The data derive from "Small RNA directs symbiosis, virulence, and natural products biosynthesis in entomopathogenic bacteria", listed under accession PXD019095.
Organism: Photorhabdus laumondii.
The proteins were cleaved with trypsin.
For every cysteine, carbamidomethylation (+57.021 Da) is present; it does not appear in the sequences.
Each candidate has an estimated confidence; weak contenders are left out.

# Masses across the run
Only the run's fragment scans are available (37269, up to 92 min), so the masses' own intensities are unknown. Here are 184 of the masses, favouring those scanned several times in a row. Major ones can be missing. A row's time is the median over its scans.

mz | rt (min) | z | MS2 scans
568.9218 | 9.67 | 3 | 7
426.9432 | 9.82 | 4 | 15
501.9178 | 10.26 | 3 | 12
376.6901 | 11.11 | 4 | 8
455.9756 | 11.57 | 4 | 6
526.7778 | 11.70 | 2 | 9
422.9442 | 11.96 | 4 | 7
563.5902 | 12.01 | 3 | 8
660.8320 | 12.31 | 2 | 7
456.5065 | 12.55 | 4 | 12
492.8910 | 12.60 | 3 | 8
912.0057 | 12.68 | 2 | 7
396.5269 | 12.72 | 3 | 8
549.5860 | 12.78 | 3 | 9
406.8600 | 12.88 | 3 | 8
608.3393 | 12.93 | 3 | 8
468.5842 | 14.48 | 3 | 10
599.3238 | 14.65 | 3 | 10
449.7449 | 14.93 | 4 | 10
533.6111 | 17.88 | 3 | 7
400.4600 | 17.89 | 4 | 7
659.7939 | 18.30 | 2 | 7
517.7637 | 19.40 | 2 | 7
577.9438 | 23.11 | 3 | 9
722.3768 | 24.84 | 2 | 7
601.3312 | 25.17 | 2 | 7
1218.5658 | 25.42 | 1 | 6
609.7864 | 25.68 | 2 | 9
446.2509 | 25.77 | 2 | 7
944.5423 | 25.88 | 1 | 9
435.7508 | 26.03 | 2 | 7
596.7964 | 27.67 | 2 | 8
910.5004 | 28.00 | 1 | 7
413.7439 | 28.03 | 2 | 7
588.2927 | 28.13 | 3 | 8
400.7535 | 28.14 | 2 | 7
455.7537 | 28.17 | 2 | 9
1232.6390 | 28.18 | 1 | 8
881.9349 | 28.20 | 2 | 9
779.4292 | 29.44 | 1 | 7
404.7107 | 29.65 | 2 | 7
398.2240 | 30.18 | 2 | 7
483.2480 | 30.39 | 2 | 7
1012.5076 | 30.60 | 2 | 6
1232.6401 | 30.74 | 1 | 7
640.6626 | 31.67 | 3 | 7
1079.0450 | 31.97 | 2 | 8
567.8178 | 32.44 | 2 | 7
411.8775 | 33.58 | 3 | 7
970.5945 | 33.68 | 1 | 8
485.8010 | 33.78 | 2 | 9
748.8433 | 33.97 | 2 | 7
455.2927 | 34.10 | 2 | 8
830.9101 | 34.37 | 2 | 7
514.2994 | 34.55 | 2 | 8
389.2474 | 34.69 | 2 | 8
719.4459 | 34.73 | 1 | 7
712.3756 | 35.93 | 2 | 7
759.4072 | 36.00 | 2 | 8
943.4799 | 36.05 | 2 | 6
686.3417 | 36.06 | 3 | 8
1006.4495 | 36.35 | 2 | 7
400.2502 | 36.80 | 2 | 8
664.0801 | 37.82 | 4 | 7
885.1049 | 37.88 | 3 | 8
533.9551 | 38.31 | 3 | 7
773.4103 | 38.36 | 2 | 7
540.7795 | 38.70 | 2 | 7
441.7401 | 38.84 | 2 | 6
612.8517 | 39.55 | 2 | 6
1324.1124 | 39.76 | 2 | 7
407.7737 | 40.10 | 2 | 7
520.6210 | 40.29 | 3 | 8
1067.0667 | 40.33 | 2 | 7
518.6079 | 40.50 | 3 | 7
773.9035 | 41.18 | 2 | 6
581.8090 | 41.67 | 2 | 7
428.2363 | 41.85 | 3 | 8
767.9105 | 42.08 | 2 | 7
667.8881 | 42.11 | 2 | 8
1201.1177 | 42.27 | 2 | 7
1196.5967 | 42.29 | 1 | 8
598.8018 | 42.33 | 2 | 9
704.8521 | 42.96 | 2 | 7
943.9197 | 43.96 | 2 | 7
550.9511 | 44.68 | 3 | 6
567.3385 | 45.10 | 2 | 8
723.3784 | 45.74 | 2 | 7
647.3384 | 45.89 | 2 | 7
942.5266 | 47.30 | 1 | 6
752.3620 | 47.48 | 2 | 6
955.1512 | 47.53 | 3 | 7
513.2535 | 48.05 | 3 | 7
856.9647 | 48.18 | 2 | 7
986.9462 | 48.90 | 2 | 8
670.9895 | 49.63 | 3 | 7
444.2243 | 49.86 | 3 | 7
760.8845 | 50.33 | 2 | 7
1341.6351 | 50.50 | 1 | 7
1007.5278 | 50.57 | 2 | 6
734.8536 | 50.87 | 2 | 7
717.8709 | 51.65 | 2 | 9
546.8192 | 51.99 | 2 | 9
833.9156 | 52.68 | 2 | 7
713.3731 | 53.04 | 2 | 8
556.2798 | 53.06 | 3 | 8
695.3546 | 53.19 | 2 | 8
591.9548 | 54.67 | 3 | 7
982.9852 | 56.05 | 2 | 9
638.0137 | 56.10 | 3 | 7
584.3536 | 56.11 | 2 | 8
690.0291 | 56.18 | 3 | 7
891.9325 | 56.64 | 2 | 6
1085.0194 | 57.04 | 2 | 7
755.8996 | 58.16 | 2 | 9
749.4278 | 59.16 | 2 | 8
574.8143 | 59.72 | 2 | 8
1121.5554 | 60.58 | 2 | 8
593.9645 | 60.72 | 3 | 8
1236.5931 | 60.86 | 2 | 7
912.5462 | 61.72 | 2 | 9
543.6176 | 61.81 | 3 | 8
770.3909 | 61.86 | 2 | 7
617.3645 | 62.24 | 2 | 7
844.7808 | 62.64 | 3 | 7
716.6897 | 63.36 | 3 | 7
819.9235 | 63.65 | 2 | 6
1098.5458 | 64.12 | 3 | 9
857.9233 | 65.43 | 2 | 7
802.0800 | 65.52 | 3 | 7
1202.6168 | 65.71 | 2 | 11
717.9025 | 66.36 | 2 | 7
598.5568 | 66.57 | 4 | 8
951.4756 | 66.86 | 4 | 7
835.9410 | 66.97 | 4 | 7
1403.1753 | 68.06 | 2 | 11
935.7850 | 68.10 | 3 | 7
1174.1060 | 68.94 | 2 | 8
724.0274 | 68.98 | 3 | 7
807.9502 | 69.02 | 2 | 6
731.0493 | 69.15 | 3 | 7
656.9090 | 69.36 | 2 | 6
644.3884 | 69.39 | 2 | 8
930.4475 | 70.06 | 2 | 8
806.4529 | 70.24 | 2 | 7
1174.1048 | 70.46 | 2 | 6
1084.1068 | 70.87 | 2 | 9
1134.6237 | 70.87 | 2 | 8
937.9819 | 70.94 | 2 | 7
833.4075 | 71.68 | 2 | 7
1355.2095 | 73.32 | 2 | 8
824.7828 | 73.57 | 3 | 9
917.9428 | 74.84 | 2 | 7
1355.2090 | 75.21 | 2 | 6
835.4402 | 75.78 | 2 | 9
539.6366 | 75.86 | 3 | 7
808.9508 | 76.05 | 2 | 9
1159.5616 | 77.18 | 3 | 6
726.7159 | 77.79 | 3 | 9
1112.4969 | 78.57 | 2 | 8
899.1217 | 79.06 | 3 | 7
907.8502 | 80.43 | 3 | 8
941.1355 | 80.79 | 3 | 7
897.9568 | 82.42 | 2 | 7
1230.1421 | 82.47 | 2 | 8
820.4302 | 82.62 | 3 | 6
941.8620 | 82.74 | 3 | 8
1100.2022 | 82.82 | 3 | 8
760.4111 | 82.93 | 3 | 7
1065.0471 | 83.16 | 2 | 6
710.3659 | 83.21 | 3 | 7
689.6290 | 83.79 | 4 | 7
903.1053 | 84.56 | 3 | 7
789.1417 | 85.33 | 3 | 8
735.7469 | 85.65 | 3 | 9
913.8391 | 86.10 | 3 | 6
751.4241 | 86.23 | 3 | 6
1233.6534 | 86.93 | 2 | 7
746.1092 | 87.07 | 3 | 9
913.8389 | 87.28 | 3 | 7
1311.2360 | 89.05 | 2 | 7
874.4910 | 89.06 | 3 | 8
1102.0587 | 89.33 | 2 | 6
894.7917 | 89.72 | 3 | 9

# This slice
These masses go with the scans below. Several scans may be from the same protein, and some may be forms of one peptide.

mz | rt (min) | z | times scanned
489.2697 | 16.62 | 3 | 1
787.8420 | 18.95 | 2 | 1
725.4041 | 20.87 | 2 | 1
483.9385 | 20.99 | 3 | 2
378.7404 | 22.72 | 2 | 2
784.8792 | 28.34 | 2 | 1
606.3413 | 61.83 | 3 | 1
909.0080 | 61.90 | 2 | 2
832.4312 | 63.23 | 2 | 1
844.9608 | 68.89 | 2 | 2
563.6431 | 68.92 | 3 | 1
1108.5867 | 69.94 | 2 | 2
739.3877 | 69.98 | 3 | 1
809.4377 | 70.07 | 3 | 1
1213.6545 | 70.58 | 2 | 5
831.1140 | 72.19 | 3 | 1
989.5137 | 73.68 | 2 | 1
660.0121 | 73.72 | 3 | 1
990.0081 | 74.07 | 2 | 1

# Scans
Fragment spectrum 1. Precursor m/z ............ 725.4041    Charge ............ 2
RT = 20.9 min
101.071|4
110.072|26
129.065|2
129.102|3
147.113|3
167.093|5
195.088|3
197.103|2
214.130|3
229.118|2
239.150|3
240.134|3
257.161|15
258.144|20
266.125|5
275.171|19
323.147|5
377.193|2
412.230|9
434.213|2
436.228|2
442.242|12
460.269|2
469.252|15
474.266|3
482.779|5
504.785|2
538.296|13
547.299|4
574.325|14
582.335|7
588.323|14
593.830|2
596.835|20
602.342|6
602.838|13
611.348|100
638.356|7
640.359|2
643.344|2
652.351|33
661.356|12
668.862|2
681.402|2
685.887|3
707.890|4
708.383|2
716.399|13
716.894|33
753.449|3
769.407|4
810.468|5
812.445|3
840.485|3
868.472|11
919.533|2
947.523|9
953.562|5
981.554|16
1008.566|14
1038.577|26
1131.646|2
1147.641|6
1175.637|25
Rank 1: IDGRPVMVIGHQK
Confidence: almost certain, 99%
From: Acetyl-coenzyme A carboxylase carboxyl transferase subunit alpha (accA, Q7N8N1)
Peaks accounted for:
y1: 147.113
y2: 275.171
y3: 412.230
y4: 469.252
y5: 582.335
y6: 681.402
y7: 812.445
y9: 1008.566
y9++: 504.785
y11++: 611.348
y12++: 668.862
b2: 229.118
b4: 442.242
b7: 769.407
b8: 868.472
b9: 981.554
b10: 1038.577
b11: 1175.637
b11++: 588.323
b12++: 652.351
y1-H2O: 129.102
y2-H2O: 257.161
y10-NH3: 1147.641
y10-NH3++: 574.325
y11-NH3++: 602.838
b12-H2O++: 643.344
a3: 258.144
a8: 840.485
a9: 953.562
parent-H2O++: 716.399
parent-NH3++: 716.894
int GH-CO: 167.093
int GH: 195.088
int GR: 214.130
int HQ: 266.125
int GHQ: 323.147
int IGHQ: 436.228
imm(Q): 101.071
imm(H): 110.072

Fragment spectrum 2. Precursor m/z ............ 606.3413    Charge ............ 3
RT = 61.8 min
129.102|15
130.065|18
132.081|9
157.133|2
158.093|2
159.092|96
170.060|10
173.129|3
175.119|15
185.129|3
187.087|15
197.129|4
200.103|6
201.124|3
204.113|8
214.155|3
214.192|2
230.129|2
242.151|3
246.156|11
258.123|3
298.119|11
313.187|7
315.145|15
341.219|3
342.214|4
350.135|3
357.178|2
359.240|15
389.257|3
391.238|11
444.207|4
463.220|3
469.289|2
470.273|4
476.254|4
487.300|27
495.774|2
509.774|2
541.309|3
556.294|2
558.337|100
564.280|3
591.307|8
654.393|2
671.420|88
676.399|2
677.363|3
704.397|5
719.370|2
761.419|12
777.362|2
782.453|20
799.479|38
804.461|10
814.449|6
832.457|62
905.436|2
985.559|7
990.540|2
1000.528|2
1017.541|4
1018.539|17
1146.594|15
Rank 1: KIFSDLGAWQIAQLAR
Confidence: almost certain, 99%
From: Acetyl-coenzyme A carboxylase carboxyl transferase subunit alpha (accA, Q7N8N1)
Peaks accounted for:
y1: 175.119
y2: 246.156
y3: 359.240
y4: 487.300
y5: 558.337
y6: 671.420
y7: 799.479
y8: 985.559
b3: 389.257
b6: 704.397
b7: 761.419
b8: 832.457
b9: 1018.539
b9++: 509.774
b10: 1146.594
y1-NH3: 158.093
y3-NH3: 342.214
y4-H2O: 469.289
y4-NH3: 470.273
y5-NH3: 541.309
y6-NH3: 654.393
y7-NH3: 782.453
b8-H2O: 814.449
b9-H2O: 1000.528
a2: 214.192
a6: 676.399
a8: 804.461
a9: 990.540
int IA-CO: 157.133
int IA: 185.129
int AQ: 200.103
int QI-CO: 214.155
int AW-CO: 230.129
int QI: 242.151
int AW: 258.123
int QIA: 313.187
int WQ: 315.145
int FSD: 350.135
int DLGA: 357.178
int IFSD: 463.220
imm(W): 159.092

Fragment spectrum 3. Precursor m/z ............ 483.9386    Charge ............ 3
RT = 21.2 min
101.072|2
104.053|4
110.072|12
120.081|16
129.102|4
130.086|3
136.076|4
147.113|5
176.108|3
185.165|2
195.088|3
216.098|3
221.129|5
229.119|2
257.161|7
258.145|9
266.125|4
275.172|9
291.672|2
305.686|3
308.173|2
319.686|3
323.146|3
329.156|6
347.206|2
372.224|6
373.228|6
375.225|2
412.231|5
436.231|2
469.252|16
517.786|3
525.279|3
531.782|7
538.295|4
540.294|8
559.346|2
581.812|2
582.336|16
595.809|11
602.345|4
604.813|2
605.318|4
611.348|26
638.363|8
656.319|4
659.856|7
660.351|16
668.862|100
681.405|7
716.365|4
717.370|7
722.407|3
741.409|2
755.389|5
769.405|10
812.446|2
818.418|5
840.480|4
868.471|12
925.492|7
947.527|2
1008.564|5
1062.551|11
The same neutral mass as scan 1, in a different charge state and at about the same time. Recurring here: scan 1's y3, y4, y5, y6, y7, y9, y11++ and y12++.
Rank 1: IDGRPVMVIGHQK
Confidence: almost certain, 99%
From: Acetyl-coenzyme A carboxylase carboxyl transferase subunit alpha (accA, Q7N8N1)
Peaks accounted for:
y1: 147.113
y2: 275.172
y3: 412.231
y4: 469.252
y5: 582.336
y5++: 291.672
y6: 681.405
y7: 812.446
y9: 1008.564
y11++: 611.348
y12++: 668.862
b2: 229.119
b6: 638.363
b6++: 319.686
b7: 769.405
b8: 868.471
y1-H2O: 129.102
y1-NH3: 130.086
y2-H2O: 257.161
y12-H2O++: 659.856
y12-NH3++: 660.351
a3: 258.145
a7: 741.409
a8: 840.480
int GH: 195.088
int HQ: 266.125
int IGH: 308.173
int GHQ: 323.146
int DGR: 329.156
int IGHQ: 436.231
imm(Q): 101.072
imm(M): 104.053
imm(H): 110.072

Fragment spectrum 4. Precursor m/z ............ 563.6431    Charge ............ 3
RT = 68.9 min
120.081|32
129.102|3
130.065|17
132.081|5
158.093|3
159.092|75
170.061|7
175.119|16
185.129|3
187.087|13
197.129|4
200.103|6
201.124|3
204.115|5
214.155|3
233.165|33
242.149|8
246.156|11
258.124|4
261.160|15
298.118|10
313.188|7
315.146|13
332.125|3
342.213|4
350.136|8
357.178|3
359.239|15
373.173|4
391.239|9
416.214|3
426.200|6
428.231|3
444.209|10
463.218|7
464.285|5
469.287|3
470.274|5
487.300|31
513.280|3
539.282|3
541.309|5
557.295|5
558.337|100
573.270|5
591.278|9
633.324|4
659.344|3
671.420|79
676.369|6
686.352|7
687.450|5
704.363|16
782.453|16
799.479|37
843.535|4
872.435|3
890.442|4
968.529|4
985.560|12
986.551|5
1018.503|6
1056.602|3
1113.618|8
Against scan 2, this peptide measures about 128.09 Da lighter. The peaks in common include scan 2's y1, y2, y3, y4, y5, y6, y7 and y8. Moved by the same mass: scan 2's b3 to 261.160 (b2 here), b7 to 633.324 (b6 here), b8 to 704.363 (b7 here), b9 to 890.442 (b8 here), b10 to 1018.503 (b9 here).
Rank 1: IFSDLGAWQIAQLAR
Confidence: almost certain, 99%
From: Acetyl-coenzyme A carboxylase carboxyl transferase subunit alpha (accA, Q7N8N1)
Peaks accounted for:
y1: 175.119
y2: 246.156
y3: 359.239
y4: 487.300
y5: 558.337
y6: 671.420
y7: 799.479
y8: 985.560
y9: 1056.602
y10: 1113.618
b2: 261.160
b4: 463.218
b6: 633.324
b7: 704.363
b8: 890.442
b9: 1018.503
y1-NH3: 158.093
y3-NH3: 342.213
y4-H2O: 469.287
y4-NH3: 470.274
y5-NH3: 541.309
y7-NH3: 782.453
y8-NH3: 968.529
b7-H2O: 686.352
b8-H2O: 872.435
a2: 233.165
a7: 676.369
int IA: 185.129
int AQ: 200.103
int QI-CO: 214.155
int QI: 242.149
int AW: 258.124
int QIA: 313.188
int WQ: 315.146
int FSD-H2O: 332.125
int FSD: 350.136
int DLGA: 357.178
int SDLG: 373.173
int WQI: 428.231
imm(F): 120.081
imm(W): 159.092
y8 M+1: 986.551

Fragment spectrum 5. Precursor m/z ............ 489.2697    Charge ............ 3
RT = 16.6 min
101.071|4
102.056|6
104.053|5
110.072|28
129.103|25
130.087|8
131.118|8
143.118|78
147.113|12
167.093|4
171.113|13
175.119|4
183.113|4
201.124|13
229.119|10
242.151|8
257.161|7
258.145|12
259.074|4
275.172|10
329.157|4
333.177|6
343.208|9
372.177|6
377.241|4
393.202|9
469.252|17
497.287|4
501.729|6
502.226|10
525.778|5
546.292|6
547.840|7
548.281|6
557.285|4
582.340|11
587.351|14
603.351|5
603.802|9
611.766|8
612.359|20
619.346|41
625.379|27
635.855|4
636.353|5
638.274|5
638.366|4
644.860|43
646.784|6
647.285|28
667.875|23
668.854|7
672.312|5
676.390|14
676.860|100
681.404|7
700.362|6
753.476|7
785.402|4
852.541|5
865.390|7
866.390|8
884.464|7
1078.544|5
Compared with scan 3, the neutral mass is about 15.99 Da heavier. The peaks in common include scan 3's b2, b6, y1, y2, y4, y5 and y6. Moved by the same mass, divided by the ion's charge: scan 3's b7 to 785.402, b8 to 884.464, y11++ to 619.346, y12++ to 676.860.
Rank 1: IDGRPVM[Oxidation]VIGHQK
Confidence: almost certain, 99%
From: Acetyl-coenzyme A carboxylase carboxyl transferase subunit alpha (accA, Q7N8N1)
Peaks accounted for:
y1: 147.113
y2: 275.172
y4: 469.252
y5: 582.340
y6: 681.404
y11++: 619.346
y12++: 676.860
b2: 229.119
b6: 638.366
b7: 785.402
b7++: 393.202
b8: 884.464
y1-H2O: 129.103
y1-NH3: 130.087
y2-H2O: 257.161
y11-CH4SO++: 587.351
y12-CH4SO++: 644.860
a2: 201.124
a3: 258.145
int IG-CO: 143.118
int IG: 171.113
int DGR: 329.157
imm(Q): 101.071
imm(M): 104.053
imm(H): 110.072

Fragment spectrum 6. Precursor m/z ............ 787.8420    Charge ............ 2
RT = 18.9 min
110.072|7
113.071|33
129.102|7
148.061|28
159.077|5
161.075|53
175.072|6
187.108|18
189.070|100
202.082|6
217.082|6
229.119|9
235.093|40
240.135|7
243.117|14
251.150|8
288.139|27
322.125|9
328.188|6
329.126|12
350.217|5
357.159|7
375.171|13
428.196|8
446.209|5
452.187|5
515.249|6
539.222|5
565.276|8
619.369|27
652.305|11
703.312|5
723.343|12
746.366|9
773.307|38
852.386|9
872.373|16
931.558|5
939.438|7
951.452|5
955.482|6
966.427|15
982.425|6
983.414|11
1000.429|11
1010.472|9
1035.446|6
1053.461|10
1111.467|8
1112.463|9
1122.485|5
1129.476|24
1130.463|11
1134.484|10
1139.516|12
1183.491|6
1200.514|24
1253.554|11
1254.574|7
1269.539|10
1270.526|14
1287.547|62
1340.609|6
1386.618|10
Rank 1: GMVSAEQVHAENSSE
Confidence: almost certain, 99%
From: Photorhabdus luminescens subsp. laumondii TTO1 complete genome segment 10/17 (plu2949, Q7N2X4)
Peaks accounted for:
y1: 148.061
y2: 235.093
y3: 322.125
y7: 773.307
y8: 872.373
y9: 1000.429
y10: 1129.476
y11: 1200.514
y12: 1287.547
y13: 1386.618
b2: 189.070
b3: 288.139
b4: 375.171
b5: 446.209
b7: 703.312
b9: 939.438
b10: 1010.472
b11: 1139.516
b12: 1253.554
y2-H2O: 217.082
y9-H2O: 982.425
y9-NH3: 983.414
y10-H2O: 1111.467
y11-NH3: 1183.491
y12-H2O: 1269.539
y12-NH3: 1270.526
b4-H2O: 357.159
b5-H2O: 428.196
b11-NH3: 1122.485
a2: 161.075
int SA: 159.077
int SS: 175.072
int VS: 187.108
int NS: 202.082
int HAEN: 452.187
imm(H): 110.072
y10-H2O M+1: 1112.463
y10 M+1: 1130.463
b12 M+1: 1254.574

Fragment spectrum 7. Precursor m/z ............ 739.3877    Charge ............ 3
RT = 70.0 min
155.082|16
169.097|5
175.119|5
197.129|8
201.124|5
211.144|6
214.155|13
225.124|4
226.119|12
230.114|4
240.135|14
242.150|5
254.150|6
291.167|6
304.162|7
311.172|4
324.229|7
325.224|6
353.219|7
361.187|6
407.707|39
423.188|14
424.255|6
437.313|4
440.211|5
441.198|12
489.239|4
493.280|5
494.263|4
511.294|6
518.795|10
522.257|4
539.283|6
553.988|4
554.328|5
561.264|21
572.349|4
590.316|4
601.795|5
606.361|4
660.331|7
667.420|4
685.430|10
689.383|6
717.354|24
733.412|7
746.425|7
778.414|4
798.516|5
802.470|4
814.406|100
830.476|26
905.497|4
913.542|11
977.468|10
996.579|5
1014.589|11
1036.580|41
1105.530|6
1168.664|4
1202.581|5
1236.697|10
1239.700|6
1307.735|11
Rank 1: LPIITFIDTPGAYPGVGAEER
Confidence: highly likely, 90%
From: Acetyl-coenzyme A carboxylase carboxyl transferase subunit alpha (accA, Q7N8N1)
Peaks accounted for:
y1: 175.119
y2: 304.162
y5: 561.264
y6: 660.331
y7: 717.354
y8: 814.406
y8++: 407.707
y9: 977.468
y9++: 489.239
y11: 1105.530
y12: 1202.581
y12++: 601.795
b2: 211.144
b3: 324.229
b4: 437.313
b6: 685.430
b7: 798.516
b8: 913.542
b9: 1014.589
b11: 1168.664
b12: 1239.700
b6-H2O: 667.420
b9-H2O: 996.579
int PG: 155.082
int PGA: 226.119
int PGV: 254.150
int PGVG: 311.172
int PIITF: 572.349
Probable co-eluting peptide: QLDTVPAAIASLPHIVEAVGSK, charge 3, m/z 739.42; its peaks: b2 242.150, y3 291.167, y6 590.316, y7 689.383, y8 802.470, y10 1036.580, y12 1236.697, y13 1307.735

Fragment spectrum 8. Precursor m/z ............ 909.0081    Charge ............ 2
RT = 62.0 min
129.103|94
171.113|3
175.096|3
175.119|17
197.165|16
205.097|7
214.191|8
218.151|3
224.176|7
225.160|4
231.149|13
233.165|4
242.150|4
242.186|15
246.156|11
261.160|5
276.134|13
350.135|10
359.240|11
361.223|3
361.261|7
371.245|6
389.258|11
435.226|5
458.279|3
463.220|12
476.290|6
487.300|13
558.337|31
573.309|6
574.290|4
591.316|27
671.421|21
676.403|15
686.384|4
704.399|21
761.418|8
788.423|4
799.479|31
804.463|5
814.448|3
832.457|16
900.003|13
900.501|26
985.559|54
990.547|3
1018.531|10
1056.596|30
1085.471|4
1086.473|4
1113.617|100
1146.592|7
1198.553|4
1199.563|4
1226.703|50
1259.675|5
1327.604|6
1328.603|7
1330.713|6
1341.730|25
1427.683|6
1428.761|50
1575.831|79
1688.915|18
The same neutral mass as scan 2, at another charge and at about the same time. Shared peaks include that scan's y1, y2, y3, y4, y5, y6, y7 and y8.
Rank 1: KIFSDLGAWQIAQLAR
Confidence: almost certain, 99%
From: Acetyl-coenzyme A carboxylase carboxyl transferase subunit alpha (accA, Q7N8N1)
Peaks accounted for:
y1: 175.119
y2: 246.156
y3: 359.240
y4: 487.300
y5: 558.337
y6: 671.421
y7: 799.479
y8: 985.559
y9: 1056.596
y10: 1113.617
y11: 1226.703
y12: 1341.730
y13: 1428.761
y14: 1575.831
y14++: 788.423
y15: 1688.915
b2: 242.186
b3: 389.258
b4: 476.290
b5: 591.316
b6: 704.399
b7: 761.418
b8: 832.457
b9: 1018.531
b10: 1146.592
b11: 1259.675
b12: 1330.713
b2-H2O: 224.176
b2-NH3: 225.160
b3-H2O: 371.245
b4-H2O: 458.279
b5-H2O: 573.309
b5-NH3: 574.290
b6-H2O: 686.384
b8-H2O: 814.448
a2: 214.191
a3: 361.261
a6: 676.403
a8: 804.463
a9: 990.547
parent-H2O++: 900.003
parent-NH3++: 900.501
int LG: 171.113
int IF-CO: 233.165
int QI: 242.150
int IF: 261.160
int FSD: 350.135
int IFSD: 463.220

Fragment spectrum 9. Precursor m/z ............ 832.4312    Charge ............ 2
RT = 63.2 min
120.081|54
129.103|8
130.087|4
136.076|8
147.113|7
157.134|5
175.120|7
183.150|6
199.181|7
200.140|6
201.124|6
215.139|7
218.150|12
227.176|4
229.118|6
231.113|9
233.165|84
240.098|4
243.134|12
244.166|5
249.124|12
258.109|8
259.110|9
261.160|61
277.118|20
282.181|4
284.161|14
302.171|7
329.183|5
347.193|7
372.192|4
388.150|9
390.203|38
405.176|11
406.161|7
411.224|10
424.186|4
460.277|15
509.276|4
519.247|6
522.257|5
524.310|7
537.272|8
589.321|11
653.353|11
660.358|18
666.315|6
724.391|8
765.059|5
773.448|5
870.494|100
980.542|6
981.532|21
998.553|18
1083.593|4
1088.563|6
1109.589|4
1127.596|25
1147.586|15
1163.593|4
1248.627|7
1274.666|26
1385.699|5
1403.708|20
Rank 1: FLEFEQPIAELEAK
Confidence: almost certain, 99%
From: Acetyl-coenzyme A carboxylase carboxyl transferase subunit alpha (accA, Q7N8N1)
Peaks accounted for:
y1: 147.113
y2: 218.150
y3: 347.193
y4: 460.277
y5: 589.321
y6: 660.358
y7: 773.448
y8: 870.494
y9: 998.553
y10: 1127.596
y11: 1274.666
y12: 1403.708
b2: 261.160
b3: 390.203
b4: 537.272
b5: 666.315
y1-H2O: 129.103
y1-NH3: 130.087
y2-H2O: 200.140
y2-NH3: 201.124
y3-H2O: 329.183
y9-H2O: 980.542
y9-NH3: 981.532
y10-H2O: 1109.589
y12-H2O: 1385.699
b3-H2O: 372.192
a2: 233.165
a4: 509.276
int LE-CO: 215.139
int EQ-H2O: 240.098
int LE: 243.134
int EF-CO: 249.124
int EQ: 258.109
int EF-H2O: 259.110
int EF: 277.118
int PIA: 282.181
int EFE-H2O: 388.150
int FEQ: 405.176
int EFE: 406.161
int PIAE: 411.224
int LEFE: 519.247
int PIAEL: 524.310
int PIAELE: 653.353
imm(F): 120.081

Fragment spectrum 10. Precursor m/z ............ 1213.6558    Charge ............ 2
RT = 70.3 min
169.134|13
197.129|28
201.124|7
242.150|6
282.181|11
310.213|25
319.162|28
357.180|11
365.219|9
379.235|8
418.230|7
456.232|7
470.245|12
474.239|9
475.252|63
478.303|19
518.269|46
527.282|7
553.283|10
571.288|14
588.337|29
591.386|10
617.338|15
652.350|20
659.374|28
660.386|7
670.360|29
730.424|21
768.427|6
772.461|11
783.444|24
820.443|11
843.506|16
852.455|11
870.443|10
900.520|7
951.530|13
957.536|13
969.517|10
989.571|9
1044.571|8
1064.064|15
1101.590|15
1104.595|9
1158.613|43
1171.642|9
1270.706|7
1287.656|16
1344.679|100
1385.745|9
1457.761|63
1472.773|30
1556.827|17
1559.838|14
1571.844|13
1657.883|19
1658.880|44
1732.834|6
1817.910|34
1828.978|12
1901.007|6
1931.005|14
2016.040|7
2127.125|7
Rank 1: LSVPVICTVIGEGGSGGALAIGVGDK
Confidence: almost certain, 99%
From: Acetyl-coenzyme A carboxylase carboxyl transferase subunit alpha (accA, Q7N8N1)
Peaks accounted for:
y3: 319.162
y4: 418.230
y5: 475.252
y6: 588.337
y7: 659.374
y8: 772.461
y10: 900.520
y11: 957.536
y12: 1044.571
y13: 1101.590
y14: 1158.613
y15: 1287.656
y16: 1344.679
y17: 1457.761
y18: 1556.827
y19: 1657.883
y20: 1817.910
y21: 1931.005
y23: 2127.125
y23++: 1064.064
b2: 201.124
y19-H2O++: 820.443
y24-H2O++: 1104.595
b3-H2O: 282.181
b4-H2O: 379.235
b5-H2O: 478.303
b6-H2O: 591.386
b9-H2O: 951.530
int VP-CO: 169.134
int VP: 197.129
int GAL: 242.150
int PVI: 310.213
int IGEG: 357.180
int PVIC: 470.245
int VICT: 474.239
int PVICT: 571.288
int PVICTV: 670.360
y7 M+1: 660.386

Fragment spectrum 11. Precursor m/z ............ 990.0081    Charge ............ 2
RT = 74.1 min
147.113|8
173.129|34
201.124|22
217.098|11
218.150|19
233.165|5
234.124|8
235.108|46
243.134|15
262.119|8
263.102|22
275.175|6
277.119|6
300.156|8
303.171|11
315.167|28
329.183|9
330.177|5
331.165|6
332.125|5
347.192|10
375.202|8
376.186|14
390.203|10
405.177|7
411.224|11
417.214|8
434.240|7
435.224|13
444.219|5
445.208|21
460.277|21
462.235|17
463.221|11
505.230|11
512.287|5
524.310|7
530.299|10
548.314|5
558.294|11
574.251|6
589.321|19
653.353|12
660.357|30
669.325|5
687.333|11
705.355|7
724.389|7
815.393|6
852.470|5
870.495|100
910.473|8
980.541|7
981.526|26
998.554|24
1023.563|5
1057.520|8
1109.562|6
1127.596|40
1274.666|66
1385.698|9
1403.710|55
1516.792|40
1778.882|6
Rank 1: SLNFLEFEQPIAELEAK as its M+1 isotope
Confidence: about even, 45%
Not ruled out: SLN[Deamidated]FLEFEQPIAELEAK (less likely, 20%); another sequence or form (less likely, 35%)
A deamidated peptide is hard to tell from a heavier isotope of the unmodified one.
From: Acetyl-coenzyme A carboxylase carboxyl transferase subunit alpha (accA, Q7N8N1), if the peptide is right
Peaks accounted for (top candidate):
y1: 147.113
y2: 218.150
y3: 347.192
y4: 460.277
y5: 589.321
y6: 660.357
y8: 870.495
y9: 998.554
y10: 1127.596
y11: 1274.666
y12: 1403.710
y13: 1516.792
b2: 201.124
b3: 315.167
b4: 462.235
y3-H2O: 329.183
y9-NH3: 981.526
y12-H2O: 1385.698
b4-NH3: 445.208
b5-NH3: 558.294
b6-NH3: 687.333
a2: 173.129
a4: 434.240
int NF-CO: 234.124
int LE: 243.134
int NF: 262.119
int EF: 277.119
int LNF: 375.202
int FLE: 390.203
int FEQ: 405.177
int PIAE: 411.224
int PIAEL: 524.310
int PIAELE: 653.353

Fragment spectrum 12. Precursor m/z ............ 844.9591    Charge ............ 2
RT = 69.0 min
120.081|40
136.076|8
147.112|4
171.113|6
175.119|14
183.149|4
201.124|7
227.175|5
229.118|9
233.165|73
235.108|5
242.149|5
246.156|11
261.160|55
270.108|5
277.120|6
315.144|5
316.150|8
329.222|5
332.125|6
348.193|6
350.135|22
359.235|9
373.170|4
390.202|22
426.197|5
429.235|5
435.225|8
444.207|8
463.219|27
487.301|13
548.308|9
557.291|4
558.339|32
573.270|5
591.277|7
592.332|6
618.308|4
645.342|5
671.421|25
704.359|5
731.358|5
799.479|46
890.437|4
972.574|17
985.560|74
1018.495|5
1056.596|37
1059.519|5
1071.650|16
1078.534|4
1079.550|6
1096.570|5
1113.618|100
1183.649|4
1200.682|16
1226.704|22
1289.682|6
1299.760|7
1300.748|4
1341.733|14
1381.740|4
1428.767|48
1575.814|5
Same neutral mass as scan 4, in a different charge state and at about the same time. Shared peaks include that scan's y3, y4, y5, y6, y7, y8, y9 and y10.
Rank 1: IFSDLGAWQIAQLAR
Confidence: almost certain, 99%
From: Acetyl-coenzyme A carboxylase carboxyl transferase subunit alpha (accA, Q7N8N1)
Peaks accounted for:
y1: 175.119
y2: 246.156
y3: 359.235
y4: 487.301
y5: 558.339
y6: 671.421
y7: 799.479
y8: 985.560
y9: 1056.596
y10: 1113.618
y11: 1226.704
y12: 1341.733
y13: 1428.767
y14: 1575.814
b2: 261.160
b3: 348.193
b4: 463.219
b7: 704.359
b8: 890.437
b9: 1018.495
y10-NH3: 1096.570
a2: 233.165
a4: 435.225
int LG: 171.113
int DL-CO: 201.124
int DL: 229.118
int FS: 235.108
int QI: 242.149
int WQ: 315.144
int SDL: 316.150
int FSD-H2O: 332.125
int FSD: 350.135
int SDLG: 373.170
imm(F): 120.081
Probable co-eluting peptide: LFEVEVEGVNTLLVK, charge 2, m/z 844.98; its peaks: y1 147.112, b3 390.202, b5 618.308, y9 972.574, y10 1071.650, y11 1200.682, y12 1299.760

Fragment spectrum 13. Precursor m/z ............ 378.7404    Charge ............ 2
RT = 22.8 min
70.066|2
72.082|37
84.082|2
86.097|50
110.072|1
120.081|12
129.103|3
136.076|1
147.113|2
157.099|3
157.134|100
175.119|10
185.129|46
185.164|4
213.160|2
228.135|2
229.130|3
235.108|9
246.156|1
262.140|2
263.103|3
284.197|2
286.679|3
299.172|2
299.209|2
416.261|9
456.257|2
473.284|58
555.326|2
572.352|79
Rank 1: AIVGGLAR
Confidence: almost certain, 99%
From: Acetyl-coenzyme A carboxylase carboxyl transferase subunit alpha (accA, Q7N8N1)
Peaks accounted for:
y1: 175.119
y2: 246.156
y4: 416.261
y5: 473.284
y6: 572.352
y6++: 286.679
b2: 185.129
b3: 284.197
y2-NH3: 229.130
y5-NH3: 456.257
y6-NH3: 555.326
a2: 157.134
int VG-CO: 129.103
int VG: 157.099
int IV-CO: 185.164
int IV: 213.160
int GGL: 228.135
int GGLA: 299.172
imm(V): 72.082
imm(L/I): 86.097

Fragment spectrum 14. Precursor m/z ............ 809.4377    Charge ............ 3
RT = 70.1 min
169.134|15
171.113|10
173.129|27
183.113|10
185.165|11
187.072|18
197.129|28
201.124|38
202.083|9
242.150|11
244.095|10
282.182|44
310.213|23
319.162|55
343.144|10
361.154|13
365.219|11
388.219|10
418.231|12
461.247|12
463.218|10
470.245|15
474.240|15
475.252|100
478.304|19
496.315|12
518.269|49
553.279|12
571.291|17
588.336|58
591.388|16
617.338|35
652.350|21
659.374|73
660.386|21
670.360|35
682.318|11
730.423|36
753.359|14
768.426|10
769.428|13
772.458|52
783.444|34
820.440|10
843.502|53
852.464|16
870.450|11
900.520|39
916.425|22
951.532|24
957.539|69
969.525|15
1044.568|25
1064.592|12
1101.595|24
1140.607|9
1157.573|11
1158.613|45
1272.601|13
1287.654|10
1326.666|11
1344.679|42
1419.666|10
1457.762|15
The same neutral mass as scan 10, in a different charge state and at about the same time. Recurring here: scan 10's y10, y11, y12, y13, y14, y15, y16 and y17.
Rank 1: LSVPVICTVIGEGGSGGALAIGVGDK
Confidence: almost certain, 99%
From: Acetyl-coenzyme A carboxylase carboxyl transferase subunit alpha (accA, Q7N8N1)
Peaks accounted for:
y3: 319.162
y4: 418.231
y5: 475.252
y6: 588.336
y7: 659.374
y8: 772.458
y9: 843.502
y10: 900.520
y11: 957.539
y12: 1044.568
y13: 1101.595
y14: 1158.613
y15: 1287.654
y16: 1344.679
y17: 1457.762
b2: 201.124
b5: 496.315
b7: 769.428
y14-H2O: 1140.607
y16-H2O: 1326.666
y19-H2O++: 820.440
b2-H2O: 183.113
b3-H2O: 282.182
b5-H2O: 478.304
b6-H2O: 591.388
b8-H2O: 852.464
b9-H2O: 951.532
a2: 173.129
int VP-CO: 169.134
int IG: 171.113
int GE: 187.072
int VP: 197.129
int GGS: 202.083
int GAL: 242.150
int GEG: 244.095
int PVI: 310.213
int CTV-H2O: 343.144
int CTV: 361.154
int PVIC: 470.245
int VICT: 474.240
int PVICT: 571.291
int PVICTV: 670.360
y7 M+1: 660.386

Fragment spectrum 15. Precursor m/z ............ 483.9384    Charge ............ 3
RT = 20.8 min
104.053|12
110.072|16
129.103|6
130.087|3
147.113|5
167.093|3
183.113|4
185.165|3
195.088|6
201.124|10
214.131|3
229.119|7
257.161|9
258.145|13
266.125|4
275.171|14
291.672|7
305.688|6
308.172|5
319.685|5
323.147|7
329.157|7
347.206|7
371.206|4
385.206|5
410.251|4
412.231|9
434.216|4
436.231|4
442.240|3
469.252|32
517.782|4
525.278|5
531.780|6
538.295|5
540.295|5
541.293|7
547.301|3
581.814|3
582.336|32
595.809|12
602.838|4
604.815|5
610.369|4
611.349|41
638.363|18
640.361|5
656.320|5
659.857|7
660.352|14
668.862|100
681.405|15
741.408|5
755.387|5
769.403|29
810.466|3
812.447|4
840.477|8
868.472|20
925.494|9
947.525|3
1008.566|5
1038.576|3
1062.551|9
Same neutral mass as scan 1, at another charge and at about the same time. Recurring here: that scan's y3, y4, y5, y6, y7, y9, y11++ and y12++.
Rank 1: IDGRPVMVIGHQK
Confidence: almost certain, 99%
From: Acetyl-coenzyme A carboxylase carboxyl transferase subunit alpha (accA, Q7N8N1)
Peaks accounted for:
y1: 147.113
y2: 275.171
y3: 412.231
y4: 469.252
y5: 582.336
y5++: 291.672
y6: 681.405
y7: 812.447
y9: 1008.566
y11++: 611.349
y12++: 668.862
b2: 229.119
b4: 442.240
b6: 638.363
b6++: 319.685
b7: 769.403
b7++: 385.206
b8: 868.472
b10: 1038.576
y1-H2O: 129.103
y1-NH3: 130.087
y2-H2O: 257.161
y11-NH3++: 602.838
y12-H2O++: 659.857
y12-NH3++: 660.352
a2: 201.124
a3: 258.145
a6: 610.369
a7: 741.408
a8: 840.477
int GH-CO: 167.093
int GH: 195.088
int GR: 214.131
int HQ: 266.125
int IGH: 308.172
int GHQ: 323.147
int DGR: 329.157
int GRPV: 410.251
int IGHQ: 436.231
imm(M): 104.053
imm(H): 110.072

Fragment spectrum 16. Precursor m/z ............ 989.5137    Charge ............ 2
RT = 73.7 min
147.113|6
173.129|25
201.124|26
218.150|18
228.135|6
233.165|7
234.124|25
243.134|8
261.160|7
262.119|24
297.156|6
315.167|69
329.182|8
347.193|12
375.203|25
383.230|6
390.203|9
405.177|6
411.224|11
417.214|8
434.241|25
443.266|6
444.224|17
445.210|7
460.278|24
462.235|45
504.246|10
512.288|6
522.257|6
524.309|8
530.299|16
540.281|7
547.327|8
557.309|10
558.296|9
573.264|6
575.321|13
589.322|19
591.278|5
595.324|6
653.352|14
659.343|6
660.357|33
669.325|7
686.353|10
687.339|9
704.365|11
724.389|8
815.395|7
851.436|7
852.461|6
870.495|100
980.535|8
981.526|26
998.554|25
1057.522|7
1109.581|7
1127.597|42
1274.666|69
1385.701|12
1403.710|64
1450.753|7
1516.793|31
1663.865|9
Compared with scan 9, the neutral mass is about 314.16 Da heavier. Shared peaks include scan 9's y4, y5, y6, y8, y9, y10, y11 and y12. Shifted by that mass: scan 9's b2 to 575.321 (b5 here), b3 to 704.365 (b6 here), b4 to 851.436 (b7 here).
Rank 1: SLNFLEFEQPIAELEAK
Confidence: almost certain, 99%
From: Acetyl-coenzyme A carboxylase carboxyl transferase subunit alpha (accA, Q7N8N1)
Peaks accounted for:
y1: 147.113
y2: 218.150
y3: 347.193
y4: 460.278
y5: 589.322
y6: 660.357
y8: 870.495
y9: 998.554
y10: 1127.597
y11: 1274.666
y12: 1403.710
y13: 1516.793
y14: 1663.865
b2: 201.124
b3: 315.167
b4: 462.235
b5: 575.321
b6: 704.365
b7: 851.436
y3-H2O: 329.182
y9-NH3: 981.526
y10-H2O: 1109.581
y12-H2O: 1385.701
b3-H2O: 297.156
b4-H2O: 444.224
b4-NH3: 445.210
b5-H2O: 557.309
b5-NH3: 558.296
b6-H2O: 686.353
b6-NH3: 687.339
a2: 173.129
a4: 434.241
a5: 547.327
int LN: 228.135
int FL-CO: 233.165
int NF-CO: 234.124
int LE: 243.134
int FL: 261.160
int NF: 262.119
int LNF: 375.203
int FLE: 390.203
int FEQ: 405.177
int PIAE: 411.224
int NFLE: 504.246
int PIAEL: 524.309
int PIAELE: 653.352

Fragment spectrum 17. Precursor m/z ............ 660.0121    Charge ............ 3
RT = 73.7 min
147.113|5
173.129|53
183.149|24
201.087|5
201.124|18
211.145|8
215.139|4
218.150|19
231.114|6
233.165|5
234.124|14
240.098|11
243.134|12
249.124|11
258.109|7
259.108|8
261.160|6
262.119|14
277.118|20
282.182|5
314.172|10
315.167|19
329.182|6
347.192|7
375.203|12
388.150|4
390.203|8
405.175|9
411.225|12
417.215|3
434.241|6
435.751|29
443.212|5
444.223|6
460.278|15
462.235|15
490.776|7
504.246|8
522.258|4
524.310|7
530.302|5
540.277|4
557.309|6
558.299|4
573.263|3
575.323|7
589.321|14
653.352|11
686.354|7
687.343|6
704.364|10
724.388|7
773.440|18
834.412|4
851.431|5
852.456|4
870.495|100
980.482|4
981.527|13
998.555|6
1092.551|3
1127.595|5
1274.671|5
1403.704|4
Same neutral mass as scan 16, at another charge and at about the same time. The peaks in common include that scan's y3, y4, y5, y8, y9, y10, y11 and y12.
Rank 1: SLNFLEFEQPIAELEAK
Confidence: almost certain, 99%
From: Acetyl-coenzyme A carboxylase carboxyl transferase subunit alpha (accA, Q7N8N1)
Peaks accounted for:
y1: 147.113
y2: 218.150
y3: 347.192
y4: 460.278
y5: 589.321
y7: 773.440
y8: 870.495
y8++: 435.751
y9: 998.555
y10: 1127.595
y11: 1274.671
y12: 1403.704
b2: 201.124
b3: 315.167
b4: 462.235
b5: 575.323
b6: 704.364
b7: 851.431
b8: 980.482
y3-H2O: 329.182
y9-NH3: 981.527
y9-H2O++: 490.776
b4-H2O: 444.223
b5-H2O: 557.309
b5-NH3: 558.299
b6-H2O: 686.354
b7-NH3: 834.412
a2: 173.129
a4: 434.241
int PI-CO: 183.149
int AE: 201.087
int PI: 211.145
int LE-CO: 215.139
int FL-CO: 233.165
int NF-CO: 234.124
int EQ-H2O: 240.098
int LE: 243.134
int EF-CO: 249.124
int EQ: 258.109
int EF-H2O: 259.108
int FL: 261.160
int NF: 262.119
int EF: 277.118
int PIA: 282.182
int IAE: 314.172
int LNF: 375.203
int FLE: 390.203
int FEQ: 405.175
int PIAE: 411.225
int AELE: 443.212
int NFLE: 504.246
int PIAEL: 524.310
int PIAELE: 653.352

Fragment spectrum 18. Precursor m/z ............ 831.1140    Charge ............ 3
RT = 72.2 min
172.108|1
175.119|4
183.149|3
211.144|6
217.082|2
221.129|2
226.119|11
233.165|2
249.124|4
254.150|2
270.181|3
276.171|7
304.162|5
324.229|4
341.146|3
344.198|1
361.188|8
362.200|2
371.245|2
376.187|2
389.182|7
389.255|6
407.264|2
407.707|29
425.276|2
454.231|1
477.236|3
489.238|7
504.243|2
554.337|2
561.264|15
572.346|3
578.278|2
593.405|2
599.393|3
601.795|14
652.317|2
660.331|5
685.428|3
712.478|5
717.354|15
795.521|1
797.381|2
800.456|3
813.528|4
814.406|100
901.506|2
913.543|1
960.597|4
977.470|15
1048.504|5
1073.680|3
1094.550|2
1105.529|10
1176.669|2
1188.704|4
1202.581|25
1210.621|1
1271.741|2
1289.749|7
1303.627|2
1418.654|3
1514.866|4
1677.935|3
Compared with scan 7, the neutral mass is about 275.18 Da heavier. Shared peaks include that scan's y7, y8, y8++, y9, y9++, y11, y12 and y12++. Shifted by that mass: scan 7's b3 to 599.393 (b5 here), b4 to 712.478 (b6 here), b6 to 960.597 (b8 here), b7 to 1073.680 (b9 here), b8 to 1188.704 (b10 here).
Rank 1: FKLPIITFIDTPGAYPGVGAEER
Confidence: almost certain, 99%
From: Acetyl-coenzyme A carboxylase carboxyl transferase subunit alpha (accA, Q7N8N1)
Peaks accounted for:
y1: 175.119
y2: 304.162
y4: 504.243
y5: 561.264
y6: 660.331
y7: 717.354
y8: 814.406
y8++: 407.707
y9: 977.470
y9++: 489.238
y10: 1048.504
y11: 1105.529
y12: 1202.581
y12++: 601.795
y13: 1303.627
y13++: 652.317
y14: 1418.654
b2: 276.171
b3: 389.255
b5: 599.393
b6: 712.478
b7: 813.528
b7++: 407.264
b8: 960.597
b9: 1073.680
b10: 1188.704
b11: 1289.749
b14: 1514.866
b15: 1677.935
y8-NH3: 797.381
b3-H2O: 371.245
b7-H2O: 795.521
b11-H2O: 1271.741
int LP-CO: 183.149
int LP: 211.144
int DT: 217.082
int TF-CO: 221.129
int PGA: 226.119
int TF: 249.124
int PGV: 254.150
int LPI: 324.229
int FID: 376.187
int PGAY: 389.182
int PIIT: 425.276
int TFID: 477.236
int PIITF: 572.346
int PIITFI: 685.428

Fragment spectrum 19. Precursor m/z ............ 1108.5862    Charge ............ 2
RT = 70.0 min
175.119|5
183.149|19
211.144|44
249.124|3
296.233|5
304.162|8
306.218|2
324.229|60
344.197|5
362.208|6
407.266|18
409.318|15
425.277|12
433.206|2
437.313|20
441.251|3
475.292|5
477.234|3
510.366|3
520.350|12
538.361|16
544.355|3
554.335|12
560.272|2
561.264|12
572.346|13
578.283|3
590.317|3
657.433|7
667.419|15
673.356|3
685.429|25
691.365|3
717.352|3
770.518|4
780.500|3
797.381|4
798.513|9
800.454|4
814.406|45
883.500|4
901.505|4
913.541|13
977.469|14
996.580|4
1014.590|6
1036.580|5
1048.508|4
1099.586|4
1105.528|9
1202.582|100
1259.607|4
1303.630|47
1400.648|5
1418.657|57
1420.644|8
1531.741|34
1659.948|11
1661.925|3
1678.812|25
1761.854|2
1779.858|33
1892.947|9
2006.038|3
The same neutral mass as scan 7, at another charge and at about the same time. Recurring here: that scan's y1, y2, y5, y7, y8, y9, y11 and y12.
Rank 1: LPIITFIDTPGAYPGVGAEER
Confidence: almost certain, 99%
From: Acetyl-coenzyme A carboxylase carboxyl transferase subunit alpha (accA, Q7N8N1)
Peaks accounted for:
y1: 175.119
y2: 304.162
y3: 433.206
y5: 561.264
y7: 717.352
y8: 814.406
y9: 977.469
y10: 1048.508
y11: 1105.528
y12: 1202.582
y13: 1303.630
y14: 1418.657
y15: 1531.741
y16: 1678.812
y17: 1779.858
y18: 1892.947
y19: 2006.038
b2: 211.144
b3: 324.229
b4: 437.313
b5: 538.361
b6: 685.429
b7: 798.513
b8: 913.541
b9: 1014.590
y8-NH3: 797.381
y14-H2O: 1400.648
y17-H2O: 1761.854
b3-H2O: 306.218
b5-H2O: 520.350
b6-H2O: 667.419
b7-H2O: 780.500
b9-H2O: 996.580
a2: 183.149
a3: 296.233
a4: 409.318
a5: 510.366
a6: 657.433
a7: 770.518
parent-H2O++: 1099.586
int TF: 249.124
int ITF-H2O: 344.197
int ITF: 362.208
int PIIT: 425.277
int IITF: 475.292
int TFID: 477.234
int PIITF: 572.346

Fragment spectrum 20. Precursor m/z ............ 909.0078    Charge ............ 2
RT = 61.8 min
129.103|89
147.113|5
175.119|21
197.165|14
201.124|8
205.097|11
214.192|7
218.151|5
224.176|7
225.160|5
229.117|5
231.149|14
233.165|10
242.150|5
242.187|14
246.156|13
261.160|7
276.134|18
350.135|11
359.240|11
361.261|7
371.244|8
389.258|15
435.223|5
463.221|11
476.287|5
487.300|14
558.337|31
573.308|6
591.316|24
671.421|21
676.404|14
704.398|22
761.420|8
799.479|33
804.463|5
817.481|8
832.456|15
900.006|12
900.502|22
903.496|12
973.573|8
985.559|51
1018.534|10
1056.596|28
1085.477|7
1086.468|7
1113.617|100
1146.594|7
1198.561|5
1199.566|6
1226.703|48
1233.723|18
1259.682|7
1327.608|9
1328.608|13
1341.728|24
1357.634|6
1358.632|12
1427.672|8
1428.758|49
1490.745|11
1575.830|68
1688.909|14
Same precursor as scan 8 and at about the same time. The peaks in common include scan 8's y8, y9, y10, y11, y12, y13, y14 and y15.
Rank 1: KIFSDLGAWQIAQLAR
Confidence: almost certain, 99%
From: Acetyl-coenzyme A carboxylase carboxyl transferase subunit alpha (accA, Q7N8N1)
Peaks accounted for:
y1: 175.119
y2: 246.156
y3: 359.240
y4: 487.300
y5: 558.337
y6: 671.421
y7: 799.479
y8: 985.559
y9: 1056.596
y10: 1113.617
y11: 1226.703
y12: 1341.728
y13: 1428.758
y14: 1575.830
y15: 1688.909
b2: 242.187
b3: 389.258
b4: 476.287
b5: 591.316
b6: 704.398
b7: 761.420
b8: 832.456
b9: 1018.534
b10: 1146.594
b11: 1259.682
b2-H2O: 224.176
b2-NH3: 225.160
b3-H2O: 371.244
b5-H2O: 573.308
a2: 214.192
a3: 361.261
a6: 676.404
a8: 804.463
parent-H2O++: 900.006
parent-NH3++: 900.502
int DL-CO: 201.124
int DL: 229.117
int IF-CO: 233.165
int QI: 242.150
int IF: 261.160
int FSD: 350.135
int IFSD: 463.221

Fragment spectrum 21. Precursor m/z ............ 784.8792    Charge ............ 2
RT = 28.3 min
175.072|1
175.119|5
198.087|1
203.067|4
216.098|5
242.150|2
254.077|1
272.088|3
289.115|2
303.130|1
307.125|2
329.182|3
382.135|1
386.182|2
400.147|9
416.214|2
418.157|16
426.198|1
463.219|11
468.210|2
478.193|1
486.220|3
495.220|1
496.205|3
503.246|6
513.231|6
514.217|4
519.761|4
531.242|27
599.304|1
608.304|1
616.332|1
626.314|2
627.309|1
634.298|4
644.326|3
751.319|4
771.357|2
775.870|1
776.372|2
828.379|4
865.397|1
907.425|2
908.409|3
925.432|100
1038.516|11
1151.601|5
Rank 1: DSSQLIPGHGGVMDR
Confidence: almost certain, 99%
From: Phosphatidate cytidylyltransferase (cdsA, A0A6L9JPG2)
Peaks accounted for:
y1: 175.119
y6: 634.298
y7: 771.357
y7++: 386.182
y8: 828.379
y9: 925.432
y9++: 463.219
y10: 1038.516
y10++: 519.761
y11: 1151.601
b2: 203.067
b4: 418.157
b5: 531.242
b6: 644.326
y9-H2O: 907.425
y9-NH3: 908.409
b3-H2O: 272.088
b4-H2O: 400.147
b5-H2O: 513.231
b5-NH3: 514.217
b6-H2O: 626.314
a2: 175.072
a5: 503.246
a6: 616.332
parent-H2O++: 775.870
parent-NH3++: 776.372
int SQ-H2O: 198.087
int SQ: 216.098
int QL: 242.150
int SSQ: 303.130
int SQL: 329.182
int SSQL: 416.214
b6-H2O M+1: 627.309

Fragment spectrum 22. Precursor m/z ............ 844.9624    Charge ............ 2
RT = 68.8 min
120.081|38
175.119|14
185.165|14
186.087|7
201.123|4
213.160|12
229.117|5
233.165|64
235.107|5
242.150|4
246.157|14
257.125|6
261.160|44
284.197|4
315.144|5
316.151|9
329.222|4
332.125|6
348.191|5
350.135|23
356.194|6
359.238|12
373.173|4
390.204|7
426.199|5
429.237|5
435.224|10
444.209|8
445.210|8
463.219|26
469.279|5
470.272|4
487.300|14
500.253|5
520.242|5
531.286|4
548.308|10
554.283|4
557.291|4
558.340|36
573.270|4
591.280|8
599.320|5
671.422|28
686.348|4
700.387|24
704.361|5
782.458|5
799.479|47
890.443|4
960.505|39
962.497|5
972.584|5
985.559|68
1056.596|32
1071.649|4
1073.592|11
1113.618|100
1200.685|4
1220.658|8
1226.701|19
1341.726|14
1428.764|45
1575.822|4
The same neutral mass as scan 4, in a different charge state and at about the same time. Shared peaks include that scan's y3, y4, y5, y6, y7, y8, y9 and y10.
Rank 1: IFSDLGAWQIAQLAR
Confidence: almost certain, 99%
From: Acetyl-coenzyme A carboxylase carboxyl transferase subunit alpha (accA, Q7N8N1)
Peaks accounted for:
y1: 175.119
y2: 246.157
y3: 359.238
y4: 487.300
y5: 558.340
y6: 671.422
y7: 799.479
y8: 985.559
y9: 1056.596
y10: 1113.618
y11: 1226.701
y12: 1341.726
y13: 1428.764
y14: 1575.822
b2: 261.160
b3: 348.191
b4: 463.219
b7: 704.361
b8: 890.443
y4-NH3: 470.272
y7-NH3: 782.458
b4-H2O: 445.210
b7-H2O: 686.348
a2: 233.165
a4: 435.224
int DL-CO: 201.123
int DL: 229.117
int FS: 235.107
int QI: 242.150
int WQ: 315.144
int SDL: 316.151
int FSD-H2O: 332.125
int FSD: 350.135
int SDLG: 373.173
imm(F): 120.081
Probable co-eluting peptide: IVANAFLPYPDLLDK, charge 2, m/z 844.97; its peaks: b2 213.160, b3 284.197, b5 469.279, y6 700.387, y8 960.505, y9 1073.592, y10 1220.658

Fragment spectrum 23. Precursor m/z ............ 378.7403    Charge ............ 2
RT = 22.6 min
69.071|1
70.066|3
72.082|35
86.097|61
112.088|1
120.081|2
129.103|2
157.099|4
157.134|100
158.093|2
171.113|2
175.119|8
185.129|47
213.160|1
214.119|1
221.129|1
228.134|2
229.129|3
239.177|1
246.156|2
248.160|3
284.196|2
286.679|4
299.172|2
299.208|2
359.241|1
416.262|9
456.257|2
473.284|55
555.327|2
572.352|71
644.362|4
Same precursor as scan 13 and at about the same time. The peaks in common include scan 13's b2, b3, y1, y2, y4, y5, y6 and y6++.
Rank 1: AIVGGLAR
Confidence: almost certain, 99%
From: Acetyl-coenzyme A carboxylase carboxyl transferase subunit alpha (accA, Q7N8N1)
Peaks accounted for:
y1: 175.119
y2: 246.156
y3: 359.241
y4: 416.262
y5: 473.284
y6: 572.352
y6++: 286.679
b2: 185.129
b3: 284.196
y1-NH3: 158.093
y2-NH3: 229.129
y5-NH3: 456.257
y6-NH3: 555.327
a2: 157.134
int VG-CO: 129.103
int VG: 157.099
int GL: 171.113
int IV: 213.160
int VGG: 214.119
int GGL: 228.134
int GGLA: 299.172
imm(V): 72.082
imm(L/I): 86.097
imm(R-NH3): 112.088

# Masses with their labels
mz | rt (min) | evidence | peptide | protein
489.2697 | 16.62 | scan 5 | IDGRPVM[Oxidation]VIGHQK | accA
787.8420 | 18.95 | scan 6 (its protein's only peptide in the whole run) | GMVSAEQVHAENSSE | Photorhabdus luminescens subsp. laumondii TTO1 complete genome segment 10/17 (Q7N2X4) (rests on one peptide)
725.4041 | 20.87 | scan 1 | IDGRPVMVIGHQK | accA
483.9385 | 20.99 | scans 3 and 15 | IDGRPVMVIGHQK | accA
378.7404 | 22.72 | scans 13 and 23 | AIVGGLAR | accA
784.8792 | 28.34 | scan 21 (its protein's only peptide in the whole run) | DSSQLIPGHGGVMDR | cdsA (rests on one peptide)
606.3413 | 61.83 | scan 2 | KIFSDLGAWQIAQLAR | accA
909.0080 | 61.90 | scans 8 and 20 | KIFSDLGAWQIAQLAR | accA
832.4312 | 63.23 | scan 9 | FLEFEQPIAELEAK | accA
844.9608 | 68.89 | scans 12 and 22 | IFSDLGAWQIAQLAR | accA
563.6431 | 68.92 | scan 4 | IFSDLGAWQIAQLAR | accA
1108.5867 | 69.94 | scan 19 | LPIITFIDTPGAYPGVGAEER | accA
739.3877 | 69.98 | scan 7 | LPIITFIDTPGAYPGVGAEER | accA
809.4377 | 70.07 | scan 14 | LSVPVICTVIGEGGSGGALAIGVGDK | accA
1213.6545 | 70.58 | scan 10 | LSVPVICTVIGEGGSGGALAIGVGDK | accA
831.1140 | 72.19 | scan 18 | FKLPIITFIDTPGAYPGVGAEER | accA
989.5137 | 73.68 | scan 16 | SLNFLEFEQPIAELEAK | accA
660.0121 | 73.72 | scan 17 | SLNFLEFEQPIAELEAK | accA
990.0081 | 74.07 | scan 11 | SLNFLEFEQPIAELEAK as its M+1 isotope (only a guess) | accA, if the peptide is right

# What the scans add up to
- Scans 1, 2, 3, 4, 5, 7, 8, 9, 10, 12, 13, 14, 15, 16, 17, 18, 19, 20, 22 and 23: 9 peptides of Acetyl-coenzyme A carboxylase carboxyl transferase subunit alpha (accA, Q7N8N1). These scans cover residues 2-18, 53-68, 100-120, 153-175 and 191-216 of its 319 residues. Scan 11 may belong here too.